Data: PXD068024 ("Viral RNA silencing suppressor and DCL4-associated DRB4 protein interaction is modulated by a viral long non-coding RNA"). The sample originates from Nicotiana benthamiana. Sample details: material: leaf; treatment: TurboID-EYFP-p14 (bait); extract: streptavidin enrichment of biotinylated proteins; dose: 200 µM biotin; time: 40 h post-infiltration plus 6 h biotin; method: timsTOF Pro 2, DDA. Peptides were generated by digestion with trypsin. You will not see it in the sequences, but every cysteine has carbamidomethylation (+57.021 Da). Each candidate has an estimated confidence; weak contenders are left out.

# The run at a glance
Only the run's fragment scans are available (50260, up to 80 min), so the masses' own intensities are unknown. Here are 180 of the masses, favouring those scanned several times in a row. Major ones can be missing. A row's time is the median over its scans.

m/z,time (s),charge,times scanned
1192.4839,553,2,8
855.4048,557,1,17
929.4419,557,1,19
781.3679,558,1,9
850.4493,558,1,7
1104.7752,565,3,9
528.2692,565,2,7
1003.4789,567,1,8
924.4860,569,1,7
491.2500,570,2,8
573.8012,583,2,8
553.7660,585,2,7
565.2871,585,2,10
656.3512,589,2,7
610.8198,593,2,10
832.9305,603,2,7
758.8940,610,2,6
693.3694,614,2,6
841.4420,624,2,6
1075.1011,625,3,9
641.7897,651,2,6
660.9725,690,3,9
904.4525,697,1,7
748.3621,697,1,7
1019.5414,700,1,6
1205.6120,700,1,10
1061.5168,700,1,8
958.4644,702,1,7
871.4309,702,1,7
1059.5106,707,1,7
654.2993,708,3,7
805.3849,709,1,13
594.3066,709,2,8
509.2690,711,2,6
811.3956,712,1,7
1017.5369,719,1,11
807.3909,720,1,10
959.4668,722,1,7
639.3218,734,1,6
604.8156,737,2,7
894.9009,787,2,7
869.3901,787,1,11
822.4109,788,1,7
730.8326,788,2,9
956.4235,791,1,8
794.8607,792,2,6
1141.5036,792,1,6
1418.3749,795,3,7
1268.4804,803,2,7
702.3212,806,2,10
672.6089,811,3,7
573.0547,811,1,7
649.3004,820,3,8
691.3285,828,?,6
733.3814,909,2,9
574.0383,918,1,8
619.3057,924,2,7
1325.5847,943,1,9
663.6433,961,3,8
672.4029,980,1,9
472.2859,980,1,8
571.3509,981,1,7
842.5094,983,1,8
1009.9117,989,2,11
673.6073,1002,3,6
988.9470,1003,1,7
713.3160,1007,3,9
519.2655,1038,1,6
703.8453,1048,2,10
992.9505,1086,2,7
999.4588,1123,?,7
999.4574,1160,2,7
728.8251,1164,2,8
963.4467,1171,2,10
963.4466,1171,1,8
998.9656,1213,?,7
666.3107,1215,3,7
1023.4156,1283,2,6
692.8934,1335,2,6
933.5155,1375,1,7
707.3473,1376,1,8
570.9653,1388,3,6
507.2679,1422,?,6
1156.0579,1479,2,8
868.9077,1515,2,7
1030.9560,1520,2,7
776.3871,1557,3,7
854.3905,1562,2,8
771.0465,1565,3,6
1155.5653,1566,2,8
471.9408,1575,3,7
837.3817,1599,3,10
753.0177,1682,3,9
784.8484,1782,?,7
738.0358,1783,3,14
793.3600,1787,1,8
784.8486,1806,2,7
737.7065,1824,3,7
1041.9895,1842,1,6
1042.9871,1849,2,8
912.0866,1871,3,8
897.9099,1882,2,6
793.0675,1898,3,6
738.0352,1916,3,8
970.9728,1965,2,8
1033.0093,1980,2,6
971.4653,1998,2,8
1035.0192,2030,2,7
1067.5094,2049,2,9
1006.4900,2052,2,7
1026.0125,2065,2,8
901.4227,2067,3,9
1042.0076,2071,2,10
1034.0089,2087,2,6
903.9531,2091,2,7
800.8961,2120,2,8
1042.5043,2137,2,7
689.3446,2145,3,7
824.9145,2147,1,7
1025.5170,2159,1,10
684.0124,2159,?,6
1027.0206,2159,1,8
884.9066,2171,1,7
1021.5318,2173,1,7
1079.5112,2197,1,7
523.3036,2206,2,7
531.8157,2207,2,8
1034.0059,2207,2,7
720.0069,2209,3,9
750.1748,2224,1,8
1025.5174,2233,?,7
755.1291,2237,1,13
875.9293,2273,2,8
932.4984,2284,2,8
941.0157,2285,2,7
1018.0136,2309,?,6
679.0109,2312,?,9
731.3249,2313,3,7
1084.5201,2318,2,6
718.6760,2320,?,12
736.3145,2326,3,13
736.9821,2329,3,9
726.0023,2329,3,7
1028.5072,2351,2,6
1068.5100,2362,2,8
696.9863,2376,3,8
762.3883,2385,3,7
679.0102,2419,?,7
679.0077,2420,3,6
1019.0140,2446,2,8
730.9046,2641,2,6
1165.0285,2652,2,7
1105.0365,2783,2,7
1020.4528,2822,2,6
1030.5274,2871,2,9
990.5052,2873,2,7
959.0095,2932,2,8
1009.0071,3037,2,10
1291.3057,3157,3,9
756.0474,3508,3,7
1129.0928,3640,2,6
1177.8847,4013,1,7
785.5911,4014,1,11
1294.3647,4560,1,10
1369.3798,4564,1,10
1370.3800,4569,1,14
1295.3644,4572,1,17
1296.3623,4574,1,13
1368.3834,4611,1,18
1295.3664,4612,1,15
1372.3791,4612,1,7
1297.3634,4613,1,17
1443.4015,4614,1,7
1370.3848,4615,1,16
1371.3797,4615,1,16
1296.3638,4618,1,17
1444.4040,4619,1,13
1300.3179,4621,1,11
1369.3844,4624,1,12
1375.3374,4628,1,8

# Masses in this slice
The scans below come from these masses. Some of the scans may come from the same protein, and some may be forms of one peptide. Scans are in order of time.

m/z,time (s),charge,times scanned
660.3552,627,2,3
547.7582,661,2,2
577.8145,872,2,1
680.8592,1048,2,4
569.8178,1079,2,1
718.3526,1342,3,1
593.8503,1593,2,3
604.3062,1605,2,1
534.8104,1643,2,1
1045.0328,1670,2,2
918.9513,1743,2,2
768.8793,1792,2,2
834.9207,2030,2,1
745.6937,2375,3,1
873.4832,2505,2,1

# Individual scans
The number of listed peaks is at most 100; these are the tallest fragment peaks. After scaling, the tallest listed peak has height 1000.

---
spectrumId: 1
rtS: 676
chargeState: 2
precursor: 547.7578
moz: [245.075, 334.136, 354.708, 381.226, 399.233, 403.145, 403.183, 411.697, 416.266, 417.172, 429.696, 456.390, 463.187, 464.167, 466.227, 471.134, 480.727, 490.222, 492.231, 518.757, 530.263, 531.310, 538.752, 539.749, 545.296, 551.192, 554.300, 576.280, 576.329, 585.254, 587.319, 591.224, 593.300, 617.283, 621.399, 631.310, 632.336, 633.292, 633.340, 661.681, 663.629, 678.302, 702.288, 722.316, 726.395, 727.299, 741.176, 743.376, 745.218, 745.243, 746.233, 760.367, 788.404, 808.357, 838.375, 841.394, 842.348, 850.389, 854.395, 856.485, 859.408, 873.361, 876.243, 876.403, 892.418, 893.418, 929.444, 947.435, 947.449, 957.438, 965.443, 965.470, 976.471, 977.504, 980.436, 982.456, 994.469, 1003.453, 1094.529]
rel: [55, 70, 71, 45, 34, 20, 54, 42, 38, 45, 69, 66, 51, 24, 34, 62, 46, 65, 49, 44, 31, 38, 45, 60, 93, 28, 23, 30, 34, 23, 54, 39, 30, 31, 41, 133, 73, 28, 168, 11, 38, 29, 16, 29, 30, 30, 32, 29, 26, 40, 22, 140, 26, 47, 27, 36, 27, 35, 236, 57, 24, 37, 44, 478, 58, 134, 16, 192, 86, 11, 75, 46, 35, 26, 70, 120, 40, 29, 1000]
Best match: FADESEQLR (99%)
Fragment annotation:
876.403 → y7+
545.296 → y4+
947.449 → y8+
632.336 → y5+
334.136 → b3+
429.696 → y7-H2O++
463.187 → b4+
538.752 → precursor-H2O++
416.266 → y3+
399.233 → y3-NH3+
743.376 → y6-H2O+
929.444 → y8-H2O+

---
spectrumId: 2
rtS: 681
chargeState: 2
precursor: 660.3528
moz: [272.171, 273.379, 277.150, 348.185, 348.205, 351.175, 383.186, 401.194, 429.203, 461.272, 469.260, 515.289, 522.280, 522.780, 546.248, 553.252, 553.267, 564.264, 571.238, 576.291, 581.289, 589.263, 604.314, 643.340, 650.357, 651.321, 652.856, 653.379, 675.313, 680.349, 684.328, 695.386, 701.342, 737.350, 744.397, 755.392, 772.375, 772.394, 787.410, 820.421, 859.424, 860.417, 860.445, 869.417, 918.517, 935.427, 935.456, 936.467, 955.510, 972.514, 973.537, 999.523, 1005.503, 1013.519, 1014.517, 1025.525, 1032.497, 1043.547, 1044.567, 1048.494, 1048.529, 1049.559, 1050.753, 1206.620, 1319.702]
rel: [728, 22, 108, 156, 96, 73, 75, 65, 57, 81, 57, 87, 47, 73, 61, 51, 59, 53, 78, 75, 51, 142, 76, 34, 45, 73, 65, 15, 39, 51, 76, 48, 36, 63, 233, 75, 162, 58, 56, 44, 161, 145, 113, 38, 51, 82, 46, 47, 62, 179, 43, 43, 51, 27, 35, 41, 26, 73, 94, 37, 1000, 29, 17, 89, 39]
Best match: IYAIDTQKDPR (99%)
Fragment annotation:
1048.529 → b9+
272.171 → y2+
744.397 → y6+
972.514 → y8+
859.424 → y7+
348.185 → b3+
277.150 → b2+
1206.620 → y10+
515.289 → y4+
461.272 → b4+
1043.547 → y9+
787.410 → b7-H2O+
522.280 → y9++
1025.525 → y9-H2O+
643.340 → y5+

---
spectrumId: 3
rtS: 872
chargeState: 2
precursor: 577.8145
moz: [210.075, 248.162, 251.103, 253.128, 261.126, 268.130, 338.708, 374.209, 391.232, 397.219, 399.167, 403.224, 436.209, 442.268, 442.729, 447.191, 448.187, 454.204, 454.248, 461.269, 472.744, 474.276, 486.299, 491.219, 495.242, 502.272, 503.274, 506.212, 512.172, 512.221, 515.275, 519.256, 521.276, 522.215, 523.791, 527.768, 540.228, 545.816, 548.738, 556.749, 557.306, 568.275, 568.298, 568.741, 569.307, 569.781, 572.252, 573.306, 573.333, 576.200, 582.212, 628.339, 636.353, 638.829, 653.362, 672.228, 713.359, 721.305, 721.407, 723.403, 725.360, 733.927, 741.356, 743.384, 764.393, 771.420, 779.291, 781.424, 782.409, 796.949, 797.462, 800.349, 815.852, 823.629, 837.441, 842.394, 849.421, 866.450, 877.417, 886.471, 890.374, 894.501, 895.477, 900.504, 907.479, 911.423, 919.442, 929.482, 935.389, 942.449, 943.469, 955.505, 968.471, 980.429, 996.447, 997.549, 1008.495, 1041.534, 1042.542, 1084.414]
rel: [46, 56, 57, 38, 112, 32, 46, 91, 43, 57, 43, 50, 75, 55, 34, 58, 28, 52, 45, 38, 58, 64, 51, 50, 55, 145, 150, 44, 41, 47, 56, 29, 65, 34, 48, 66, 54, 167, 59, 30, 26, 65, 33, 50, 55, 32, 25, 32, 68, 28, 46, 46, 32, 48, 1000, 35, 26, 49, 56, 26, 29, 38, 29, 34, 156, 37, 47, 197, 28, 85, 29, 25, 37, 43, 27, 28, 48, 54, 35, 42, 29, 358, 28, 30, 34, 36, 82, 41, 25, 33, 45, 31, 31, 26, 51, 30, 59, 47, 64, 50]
Best match: LM(ox)LQPGGPPTK (99%)
Fragment annotation:
653.362 → y7+
894.501 → y9+
781.424 → y8+
545.816 → precursor-CH4SO++
764.393 → y8-NH3+
502.272 → b4+
261.126 → b2+
374.209 → b3+
521.276 → y10++
474.276 → a4+
248.162 → y2+
569.307 → precursor-NH3++
442.268 → y4+
1041.534 → y10+
907.479 → b9+
713.359 → b7+

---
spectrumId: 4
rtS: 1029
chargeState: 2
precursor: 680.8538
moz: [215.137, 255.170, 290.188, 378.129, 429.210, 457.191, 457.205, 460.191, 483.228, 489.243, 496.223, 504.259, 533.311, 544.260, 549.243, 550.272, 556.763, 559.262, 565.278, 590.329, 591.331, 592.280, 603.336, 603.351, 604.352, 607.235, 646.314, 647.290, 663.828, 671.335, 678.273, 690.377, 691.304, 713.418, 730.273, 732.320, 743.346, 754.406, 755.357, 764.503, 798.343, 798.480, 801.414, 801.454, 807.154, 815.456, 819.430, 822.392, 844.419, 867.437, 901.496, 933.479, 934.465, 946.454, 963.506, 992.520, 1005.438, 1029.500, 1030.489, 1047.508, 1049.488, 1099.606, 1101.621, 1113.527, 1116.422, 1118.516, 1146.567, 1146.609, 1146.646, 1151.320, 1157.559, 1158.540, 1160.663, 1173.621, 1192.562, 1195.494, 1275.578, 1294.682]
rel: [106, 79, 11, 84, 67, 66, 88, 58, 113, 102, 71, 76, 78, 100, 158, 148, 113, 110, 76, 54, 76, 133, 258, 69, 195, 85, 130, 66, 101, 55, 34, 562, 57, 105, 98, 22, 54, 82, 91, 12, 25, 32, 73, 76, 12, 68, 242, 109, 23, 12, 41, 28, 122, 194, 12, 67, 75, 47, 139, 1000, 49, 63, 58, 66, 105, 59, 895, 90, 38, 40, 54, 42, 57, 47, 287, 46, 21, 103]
Best match: TIVNNESSDIIR (99%)
Fragment annotation:
1047.508 → y9+
1146.567 → y10+
690.377 → y6+
819.430 → y7+
1030.489 → y9-NH3+
215.137 → b2+
457.205 → internal VNNE
565.278 → y10-NH3++
801.414 → y7-H2O+
603.351 → y5+
671.335 → b6+
1029.500 → y9-H2O+
933.479 → y8+

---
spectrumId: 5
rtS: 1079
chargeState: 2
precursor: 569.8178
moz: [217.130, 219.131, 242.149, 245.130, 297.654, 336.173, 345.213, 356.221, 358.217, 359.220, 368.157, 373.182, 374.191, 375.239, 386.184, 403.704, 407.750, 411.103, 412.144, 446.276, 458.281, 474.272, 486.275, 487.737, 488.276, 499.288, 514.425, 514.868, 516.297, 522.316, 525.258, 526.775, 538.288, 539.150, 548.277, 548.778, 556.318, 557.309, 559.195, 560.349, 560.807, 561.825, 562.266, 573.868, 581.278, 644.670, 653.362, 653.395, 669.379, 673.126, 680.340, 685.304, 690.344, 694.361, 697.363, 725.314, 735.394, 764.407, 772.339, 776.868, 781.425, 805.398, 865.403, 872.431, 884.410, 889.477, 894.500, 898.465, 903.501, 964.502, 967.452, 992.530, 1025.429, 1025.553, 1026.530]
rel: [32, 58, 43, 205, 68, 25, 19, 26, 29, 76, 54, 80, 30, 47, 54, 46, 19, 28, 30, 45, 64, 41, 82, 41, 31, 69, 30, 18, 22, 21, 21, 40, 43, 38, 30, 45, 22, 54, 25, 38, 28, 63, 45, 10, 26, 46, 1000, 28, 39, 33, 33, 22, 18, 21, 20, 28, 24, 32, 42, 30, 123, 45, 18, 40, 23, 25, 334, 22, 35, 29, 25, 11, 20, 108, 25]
Relative to scan 3, the neutral mass is about 15.99 Da lighter. The peaks in common include that scan's y7+, y8+ and y9+. Moved by the same mass: scan 3's b2+ to 245.130, b3+ to 358.217, b4+ to 486.275, b7+ to 697.363, y10+ to 1025.553.
Best match: LMLQPGGPPTK (99%)
Fragment annotation:
653.362 → y7+
894.500 → y9+
245.130 → b2+
781.425 → y8+
1025.553 → y10+
486.275 → b4+
499.288 → y5+
458.281 → a4+
242.149 → internal LQ
538.288 → y6-H2O+
669.379 → a7+
680.340 → b7-NH3+
764.407 → y8-NH3+
358.217 → b3+
560.807 → precursor-H2O++
556.318 → y6+
697.363 → b7+
345.213 → y3+
992.530 → b10+

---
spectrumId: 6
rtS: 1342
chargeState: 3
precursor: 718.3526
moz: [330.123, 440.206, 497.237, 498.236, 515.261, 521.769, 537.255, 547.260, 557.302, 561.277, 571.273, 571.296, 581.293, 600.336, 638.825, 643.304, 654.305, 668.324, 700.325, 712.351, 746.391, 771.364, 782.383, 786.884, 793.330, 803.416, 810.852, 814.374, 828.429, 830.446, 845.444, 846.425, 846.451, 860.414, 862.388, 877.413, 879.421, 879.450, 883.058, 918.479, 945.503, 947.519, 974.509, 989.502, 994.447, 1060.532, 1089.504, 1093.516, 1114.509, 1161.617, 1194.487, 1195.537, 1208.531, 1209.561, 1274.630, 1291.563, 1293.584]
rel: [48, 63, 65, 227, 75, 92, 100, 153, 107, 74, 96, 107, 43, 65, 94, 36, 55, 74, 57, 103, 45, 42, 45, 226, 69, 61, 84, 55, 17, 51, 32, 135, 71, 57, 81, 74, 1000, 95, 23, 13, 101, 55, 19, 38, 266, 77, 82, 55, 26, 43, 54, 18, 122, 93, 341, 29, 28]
Best match: GKPDYLATVDVDPNSPSYSK (90%)
Fragment annotation:
879.421 → y8+
1274.630 → b12+
994.447 → y9+
786.884 → b15++
547.260 → y10++
846.425 → b8+
1208.531 → y11+
571.296 → b11-H2O++
712.351 → precursor-H2O+++
945.503 → b9+
521.769 → b10-H2O++
862.388 → y8-NH3+
1060.532 → b10+
561.277 → b5+
668.324 → y6+
440.206 → y8++
1093.516 → y10+
654.305 → y12++
782.383 → y7+
581.293 → y5+
828.429 → b8-H2O+

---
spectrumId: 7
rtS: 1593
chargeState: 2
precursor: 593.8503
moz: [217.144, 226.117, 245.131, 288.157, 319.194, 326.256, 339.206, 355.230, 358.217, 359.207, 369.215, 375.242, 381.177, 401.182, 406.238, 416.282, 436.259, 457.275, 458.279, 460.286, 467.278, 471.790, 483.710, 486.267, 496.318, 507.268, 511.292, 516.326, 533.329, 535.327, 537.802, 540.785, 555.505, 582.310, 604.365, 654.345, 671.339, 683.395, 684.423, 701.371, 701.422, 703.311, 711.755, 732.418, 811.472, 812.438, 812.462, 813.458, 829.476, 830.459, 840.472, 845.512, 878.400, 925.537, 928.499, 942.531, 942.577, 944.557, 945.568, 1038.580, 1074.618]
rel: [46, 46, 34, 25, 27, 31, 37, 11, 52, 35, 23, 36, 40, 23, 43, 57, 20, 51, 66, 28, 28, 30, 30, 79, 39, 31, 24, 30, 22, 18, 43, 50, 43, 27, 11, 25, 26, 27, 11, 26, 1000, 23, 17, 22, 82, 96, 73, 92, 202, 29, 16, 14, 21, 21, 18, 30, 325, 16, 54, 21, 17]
Best match: LMLQPATLATK (99%)
Fragment annotation:
701.422 → y7+
942.577 → y9+
829.476 → y8+
811.472 → y8-H2O+
486.267 → b4+
812.462 → y8-NH3+
458.279 → a4+
358.217 → b3+
226.117 → internal QP
406.238 → y8-H2O++
245.131 → b2+
471.790 → y9++
319.194 → y3+
683.395 → y7-H2O+
533.329 → y5+
925.537 → y9-NH3+
604.365 → y6+

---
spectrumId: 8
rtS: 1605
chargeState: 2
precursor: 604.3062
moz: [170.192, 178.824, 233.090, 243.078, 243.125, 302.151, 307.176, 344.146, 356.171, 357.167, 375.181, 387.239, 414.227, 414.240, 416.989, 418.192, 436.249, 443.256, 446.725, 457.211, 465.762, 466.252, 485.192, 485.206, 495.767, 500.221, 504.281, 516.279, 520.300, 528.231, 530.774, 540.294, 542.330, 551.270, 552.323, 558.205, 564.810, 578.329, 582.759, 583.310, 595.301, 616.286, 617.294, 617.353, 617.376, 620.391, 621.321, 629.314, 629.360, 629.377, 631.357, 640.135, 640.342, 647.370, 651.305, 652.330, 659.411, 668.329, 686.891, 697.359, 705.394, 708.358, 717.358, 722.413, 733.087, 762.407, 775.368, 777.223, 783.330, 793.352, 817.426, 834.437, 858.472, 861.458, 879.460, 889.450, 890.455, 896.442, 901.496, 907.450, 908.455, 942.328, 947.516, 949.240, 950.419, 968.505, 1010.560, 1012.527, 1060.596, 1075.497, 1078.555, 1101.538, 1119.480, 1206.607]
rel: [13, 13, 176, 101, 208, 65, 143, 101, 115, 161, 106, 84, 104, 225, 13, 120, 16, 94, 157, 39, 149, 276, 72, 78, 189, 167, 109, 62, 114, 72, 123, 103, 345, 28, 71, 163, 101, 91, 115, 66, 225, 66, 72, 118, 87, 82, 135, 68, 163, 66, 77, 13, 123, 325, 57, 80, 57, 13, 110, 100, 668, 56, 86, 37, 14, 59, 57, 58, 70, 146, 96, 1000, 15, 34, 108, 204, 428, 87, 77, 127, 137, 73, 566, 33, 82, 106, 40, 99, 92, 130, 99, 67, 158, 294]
Best match: EMLEYKLPNA (99%)
Fragment annotation:
834.437 → y7+
705.394 → y6+
947.516 → y8+
542.330 → y5+
414.240 → y4+
595.301 → precursor-H2O++
889.450 → b7-H2O+
908.455 → b7+ 13C
907.450 → b7+
530.774 → y9-H2O++
879.460 → a7+
243.078 → b2-H2O+
1078.555 → y9+
485.206 → b4-H2O+
1101.538 → b9-NH3+
551.270 → b9-NH3++

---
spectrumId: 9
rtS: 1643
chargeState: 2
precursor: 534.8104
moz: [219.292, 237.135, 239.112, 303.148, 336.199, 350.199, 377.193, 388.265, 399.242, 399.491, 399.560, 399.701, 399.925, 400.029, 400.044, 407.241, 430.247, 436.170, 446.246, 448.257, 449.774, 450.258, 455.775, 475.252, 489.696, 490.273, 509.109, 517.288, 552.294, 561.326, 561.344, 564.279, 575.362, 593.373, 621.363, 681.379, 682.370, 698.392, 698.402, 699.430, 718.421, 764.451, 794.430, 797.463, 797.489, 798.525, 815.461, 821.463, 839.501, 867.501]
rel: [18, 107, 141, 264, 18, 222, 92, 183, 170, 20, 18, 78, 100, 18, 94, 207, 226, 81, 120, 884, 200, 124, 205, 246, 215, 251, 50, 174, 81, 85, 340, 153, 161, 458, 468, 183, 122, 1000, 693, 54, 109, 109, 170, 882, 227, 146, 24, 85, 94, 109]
Best match: TGIVHLPFGK (99%)
Fragment annotation:
448.257 → y4+
797.463 → y7+
698.402 → y6+
621.363 → b6+
593.373 → a6+
561.344 → y5+
490.273 → b5-H2O+
430.247 → y4-H2O+
407.241 → internal GIVH
455.775 → y8++
681.379 → y6-NH3+
399.242 → y7++
718.421 → b7+
237.135 → internal VH

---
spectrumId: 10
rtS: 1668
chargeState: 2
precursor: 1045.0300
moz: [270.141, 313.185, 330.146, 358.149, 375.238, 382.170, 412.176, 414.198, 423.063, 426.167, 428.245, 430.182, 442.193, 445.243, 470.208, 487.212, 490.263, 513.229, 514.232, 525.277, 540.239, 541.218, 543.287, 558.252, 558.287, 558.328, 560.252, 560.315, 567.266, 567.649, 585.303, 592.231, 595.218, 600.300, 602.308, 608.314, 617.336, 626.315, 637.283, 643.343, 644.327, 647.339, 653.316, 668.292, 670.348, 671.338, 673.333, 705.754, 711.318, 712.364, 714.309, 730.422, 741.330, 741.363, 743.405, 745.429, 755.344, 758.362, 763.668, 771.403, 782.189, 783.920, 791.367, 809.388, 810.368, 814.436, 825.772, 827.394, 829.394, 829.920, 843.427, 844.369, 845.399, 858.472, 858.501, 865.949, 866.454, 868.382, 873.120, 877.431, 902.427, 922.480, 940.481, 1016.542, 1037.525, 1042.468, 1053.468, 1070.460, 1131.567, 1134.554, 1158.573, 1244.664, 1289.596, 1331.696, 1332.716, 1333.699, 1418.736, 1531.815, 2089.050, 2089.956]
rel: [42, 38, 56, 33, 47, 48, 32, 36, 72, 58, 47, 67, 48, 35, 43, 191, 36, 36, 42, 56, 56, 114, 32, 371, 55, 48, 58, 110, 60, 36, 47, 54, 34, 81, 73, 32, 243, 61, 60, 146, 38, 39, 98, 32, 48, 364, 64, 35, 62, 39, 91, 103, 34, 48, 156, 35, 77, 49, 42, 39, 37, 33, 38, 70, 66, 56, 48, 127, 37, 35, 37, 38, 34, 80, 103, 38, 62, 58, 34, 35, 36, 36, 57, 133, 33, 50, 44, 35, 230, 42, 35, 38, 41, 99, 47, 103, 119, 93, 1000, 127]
Best match: ASAEQALSSLN(deam)GTQLGGQSIR (99%)
Fragment annotation:
2089.050 → precursor+
558.252 → b6+
671.338 → b7+
617.336 → y6+
1131.567 → y11+
487.212 → b5+
643.343 → a7+
1016.542 → y10+
827.394 → b9-H2O+
1418.736 → y14+
541.218 → b6-NH3+
560.315 → y5+
730.422 → y7+
1331.696 → y13+
653.316 → b7-H2O+
1531.815 → y15+
600.300 → y6-NH3+
858.472 → y8+
866.454 → y17++ 13C
940.481 → b10-H2O+
540.239 → b6-H2O+
758.362 → b8+
375.238 → y3+
313.185 → internal QAL
865.949 → y17++
1244.664 → y12+
741.330 → b8-NH3+
845.399 → b9+
543.287 → y5-NH3+

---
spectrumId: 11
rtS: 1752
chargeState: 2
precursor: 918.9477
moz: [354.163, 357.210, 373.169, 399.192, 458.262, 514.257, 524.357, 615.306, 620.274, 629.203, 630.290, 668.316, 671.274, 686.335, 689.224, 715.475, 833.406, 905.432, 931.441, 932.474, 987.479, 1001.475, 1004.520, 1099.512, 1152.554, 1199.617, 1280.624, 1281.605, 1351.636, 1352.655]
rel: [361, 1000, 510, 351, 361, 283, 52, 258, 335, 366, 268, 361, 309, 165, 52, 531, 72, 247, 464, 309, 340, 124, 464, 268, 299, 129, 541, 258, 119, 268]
Best match: TAEALAEFVNSEGGTNVK (90%)
Fragment annotation:
1280.624 → y12+
373.169 → b4+
1004.520 → y10+
668.316 → b7-H2O+
987.479 → y10-NH3+
932.474 → b9+
905.432 → y9+
686.335 → b7+
1351.636 → y13+
833.406 → b8+

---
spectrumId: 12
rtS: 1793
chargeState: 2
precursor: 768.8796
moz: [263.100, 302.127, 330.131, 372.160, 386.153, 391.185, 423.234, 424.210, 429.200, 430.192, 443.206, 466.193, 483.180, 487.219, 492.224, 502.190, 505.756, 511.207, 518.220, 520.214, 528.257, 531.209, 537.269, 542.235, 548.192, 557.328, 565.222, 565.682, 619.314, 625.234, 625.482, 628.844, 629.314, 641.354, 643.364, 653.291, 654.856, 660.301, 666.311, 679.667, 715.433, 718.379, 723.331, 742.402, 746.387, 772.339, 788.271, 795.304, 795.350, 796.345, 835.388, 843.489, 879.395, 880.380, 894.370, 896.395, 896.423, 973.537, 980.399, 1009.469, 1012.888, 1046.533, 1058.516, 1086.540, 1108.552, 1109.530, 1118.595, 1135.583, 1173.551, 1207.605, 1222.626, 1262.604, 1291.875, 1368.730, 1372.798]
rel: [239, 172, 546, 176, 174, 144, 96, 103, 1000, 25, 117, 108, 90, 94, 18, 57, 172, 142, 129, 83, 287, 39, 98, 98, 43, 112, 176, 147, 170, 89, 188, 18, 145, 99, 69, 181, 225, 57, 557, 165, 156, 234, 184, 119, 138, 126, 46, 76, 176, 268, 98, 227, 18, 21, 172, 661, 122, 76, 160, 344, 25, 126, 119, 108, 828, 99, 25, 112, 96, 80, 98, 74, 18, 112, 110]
Best match: DDVVVLTEENFEK (99%)
Fragment annotation:
429.200 → b4+
1108.552 → y9+
896.395 → y7+
666.311 → y5+
330.131 → b3+
1009.469 → y8+
528.257 → b5+
795.350 → y6+
742.402 → b7+
641.354 → b6+
537.269 → y4+
1207.605 → y10+

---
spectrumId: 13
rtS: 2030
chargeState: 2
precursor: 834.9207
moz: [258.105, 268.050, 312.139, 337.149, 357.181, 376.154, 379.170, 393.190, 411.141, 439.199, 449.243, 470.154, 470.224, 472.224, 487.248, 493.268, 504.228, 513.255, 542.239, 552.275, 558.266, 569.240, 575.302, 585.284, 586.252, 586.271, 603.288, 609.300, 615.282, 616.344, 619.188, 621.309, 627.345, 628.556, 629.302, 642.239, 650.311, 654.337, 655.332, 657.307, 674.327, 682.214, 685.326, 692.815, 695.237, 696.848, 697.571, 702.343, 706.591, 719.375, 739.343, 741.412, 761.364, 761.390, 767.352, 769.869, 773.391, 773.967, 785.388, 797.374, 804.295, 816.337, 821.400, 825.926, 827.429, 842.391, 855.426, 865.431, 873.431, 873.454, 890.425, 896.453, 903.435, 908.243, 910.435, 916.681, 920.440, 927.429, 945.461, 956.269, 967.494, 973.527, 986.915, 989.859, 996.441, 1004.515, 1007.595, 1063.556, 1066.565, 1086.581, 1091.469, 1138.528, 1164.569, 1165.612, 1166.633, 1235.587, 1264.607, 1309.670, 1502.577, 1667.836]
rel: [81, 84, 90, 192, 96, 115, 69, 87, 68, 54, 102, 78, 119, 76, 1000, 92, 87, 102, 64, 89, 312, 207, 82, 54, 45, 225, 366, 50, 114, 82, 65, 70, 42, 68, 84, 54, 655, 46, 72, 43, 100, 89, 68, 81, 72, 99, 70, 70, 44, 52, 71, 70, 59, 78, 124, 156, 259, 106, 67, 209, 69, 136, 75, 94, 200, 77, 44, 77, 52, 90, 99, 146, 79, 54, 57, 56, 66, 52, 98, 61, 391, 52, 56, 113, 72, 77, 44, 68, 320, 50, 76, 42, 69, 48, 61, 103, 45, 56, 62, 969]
Best match: FGGNQVVAVFYPENK (99%)
Fragment annotation:
487.248 → y4+
650.311 → y5+
967.494 → y8+
603.288 → b6+
1066.565 → y9+
773.391 → b8+
586.271 → b6-NH3+
797.374 → y6+
896.453 → y7+
470.224 → y4-NH3+
825.926 → precursor-H2O++
504.228 → b5+
761.390 → y14++
702.343 → b7+
1164.569 → b11-H2O+
685.326 → b7-NH3+
585.284 → b6-H2O+
1165.612 → y10+
855.426 → b9-NH3+

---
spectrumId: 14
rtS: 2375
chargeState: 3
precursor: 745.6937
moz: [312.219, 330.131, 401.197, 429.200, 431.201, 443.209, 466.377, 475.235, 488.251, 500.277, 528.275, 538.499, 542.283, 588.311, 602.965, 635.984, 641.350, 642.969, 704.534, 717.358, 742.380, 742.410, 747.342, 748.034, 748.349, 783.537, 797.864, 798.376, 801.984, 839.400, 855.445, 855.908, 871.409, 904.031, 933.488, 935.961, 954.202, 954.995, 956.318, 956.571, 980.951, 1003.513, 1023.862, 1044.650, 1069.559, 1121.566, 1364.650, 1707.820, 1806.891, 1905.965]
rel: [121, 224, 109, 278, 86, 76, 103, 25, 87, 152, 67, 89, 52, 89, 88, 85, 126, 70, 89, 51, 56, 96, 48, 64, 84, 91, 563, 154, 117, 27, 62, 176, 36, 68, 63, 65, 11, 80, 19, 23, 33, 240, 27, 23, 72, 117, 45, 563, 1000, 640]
Relative to scan 12, this peptide measures about 698.31 Da heavier. Shared peaks include scan 12's b3+, b4+, b6+ and b7+. Shifted by that mass: that scan's y5+ to 1364.650 (y11+ here), y8+ to 1707.820 (y14+ here), y9+ to 1806.891 (y15+ here).
Best match: DDVVVLTEENFEKEIGQDR (99%)
Fragment annotation:
1806.891 → y15+
1905.965 → y16+
797.864 → y13++
1707.820 → y14+
429.200 → b4+
330.131 → b3+
500.277 → a5+
641.350 → b6+
1121.566 → y9+
742.410 → b7+
588.311 → y5+
528.275 → b5+
717.358 → y6+
747.342 → y12++
1364.650 → y11+
475.235 → y4+

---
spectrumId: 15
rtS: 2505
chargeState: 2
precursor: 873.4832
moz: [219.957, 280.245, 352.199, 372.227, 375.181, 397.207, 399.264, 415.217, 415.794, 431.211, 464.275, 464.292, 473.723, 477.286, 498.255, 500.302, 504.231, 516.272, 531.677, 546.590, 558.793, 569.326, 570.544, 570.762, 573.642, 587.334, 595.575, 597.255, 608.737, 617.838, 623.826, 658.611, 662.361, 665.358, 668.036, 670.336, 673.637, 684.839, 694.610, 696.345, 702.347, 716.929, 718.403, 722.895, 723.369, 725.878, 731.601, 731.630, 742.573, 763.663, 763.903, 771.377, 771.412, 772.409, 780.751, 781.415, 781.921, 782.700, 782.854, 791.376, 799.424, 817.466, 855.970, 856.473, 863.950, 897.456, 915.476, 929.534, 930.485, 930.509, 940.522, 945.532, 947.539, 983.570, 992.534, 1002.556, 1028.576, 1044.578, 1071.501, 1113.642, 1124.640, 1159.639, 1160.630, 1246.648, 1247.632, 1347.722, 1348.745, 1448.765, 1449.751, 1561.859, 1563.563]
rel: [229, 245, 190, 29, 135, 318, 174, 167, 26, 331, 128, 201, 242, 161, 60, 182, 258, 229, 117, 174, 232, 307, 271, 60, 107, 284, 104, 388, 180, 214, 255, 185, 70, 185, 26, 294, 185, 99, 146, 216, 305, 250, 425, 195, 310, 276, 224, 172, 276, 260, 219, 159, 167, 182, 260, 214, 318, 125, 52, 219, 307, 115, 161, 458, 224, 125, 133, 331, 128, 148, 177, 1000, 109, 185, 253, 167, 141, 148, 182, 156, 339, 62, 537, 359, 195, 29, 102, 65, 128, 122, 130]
Best match: LALTTSDVQVLESELK (99%)
Fragment annotation:
945.532 → y8+
718.403 → y6+
1246.648 → y11+
1124.640 → b11-NH3+
781.921 → y14++ 13C
569.326 → b6-H2O+
587.334 → b6+
623.826 → y11++
781.415 → y14++
665.358 → y12-H2O++
500.302 → b5+
772.409 → y14-H2O++
399.264 → b4+
1044.578 → y9+
1028.576 → b10+
1561.859 → y14+
817.466 → y7+
1448.765 → y13+
1159.639 → y10+
1347.722 → y12+

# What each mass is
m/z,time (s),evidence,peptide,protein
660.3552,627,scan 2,IYAIDTQKDPR,Selenium-binding protein 1-like (A0A1U7UXV1)
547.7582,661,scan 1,FADESEQLR,Polyadenylate-binding protein RBP45 (A0A1U7Y194)
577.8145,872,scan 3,LM(ox)LQPGGPPTK,a variant or close relative of Splicing factor U2af large subunit (A0A1S3ZUA6)
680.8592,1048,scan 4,TIVNNESSDIIR,Glutathione S-transferase omega-like 2 isoform X1 (A0A1U7XHA6)
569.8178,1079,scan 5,LMLQPGGPPTK,a variant or close relative of Splicing factor U2af large subunit (A0A1S3ZUA6)
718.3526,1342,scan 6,GKPDYLATVDVDPNSPSYSK,Selenium-binding protein 1-like (A0A1U7UXV1)
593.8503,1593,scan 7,LMLQPATLATK,Splicing factor U2af large subunit (A0A1S3ZUA6)
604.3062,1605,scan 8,EMLEYKLPNA,Ribosomal protein (A0A1U7X7B8)
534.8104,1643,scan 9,TGIVHLPFGK,Ribosomal protein (A0A1U7X7B8)
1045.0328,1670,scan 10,ASAEQALSSLN(deam)GTQLGGQSIR,Polyadenylate-binding protein RBP45 (A0A1U7Y194)
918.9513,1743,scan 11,TAEALAEFVNSEGGTNVK,protein disulfide-isomerase (A0A1U7UN03)
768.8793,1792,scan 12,DDVVVLTEENFEK,protein disulfide-isomerase (A0A1U7UN03)
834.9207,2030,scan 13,FGGNQVVAVFYPENK,Splicing factor U2af large subunit (A0A1S3ZUA6)
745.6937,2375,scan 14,DDVVVLTEENFEKEIGQDR,protein disulfide-isomerase (A0A1U7UN03)
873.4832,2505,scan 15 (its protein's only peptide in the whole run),LALTTSDVQVLESELK,Protein PLASTID MOVEMENT IMPAIRED 2 (A0A1U7VJE2) (rests on one peptide)

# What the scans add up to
- Scans 1 and 10: 2 peptides of Polyadenylate-binding protein RBP45 (LOC104242357, A0A1U7Y194, Nicotiana sylvestris). These scans cover residues 225-233 and 328-348 of its 409 residues.
- Scans 2 and 6: 2 peptides of Selenium-binding protein 1-like (LOC104211605, A0A1U7UXV1, Nicotiana sylvestris). These scans cover residues 52-71 and 117-127 of its 486 residues.
- Scans 3, 5, 7 and 13: 3 peptides of Splicing factor U2af large subunit (LOC107790528, A0A1S3ZUA6, Nicotiana tabacum) or of its close relatives.
- Scans 8 and 9: 2 peptides of Ribosomal protein (LOC104235851, A0A1U7X7B8, Nicotiana sylvestris). These scans cover residues 271-280 and 331-340 of its 340 residues.
- Scans 11, 12 and 14: 3 peptides of protein disulfide-isomerase (LOC104210357, A0A1U7UN03, Nicotiana sylvestris). These scans cover residues 24-42 and 119-136 of its 359 residues.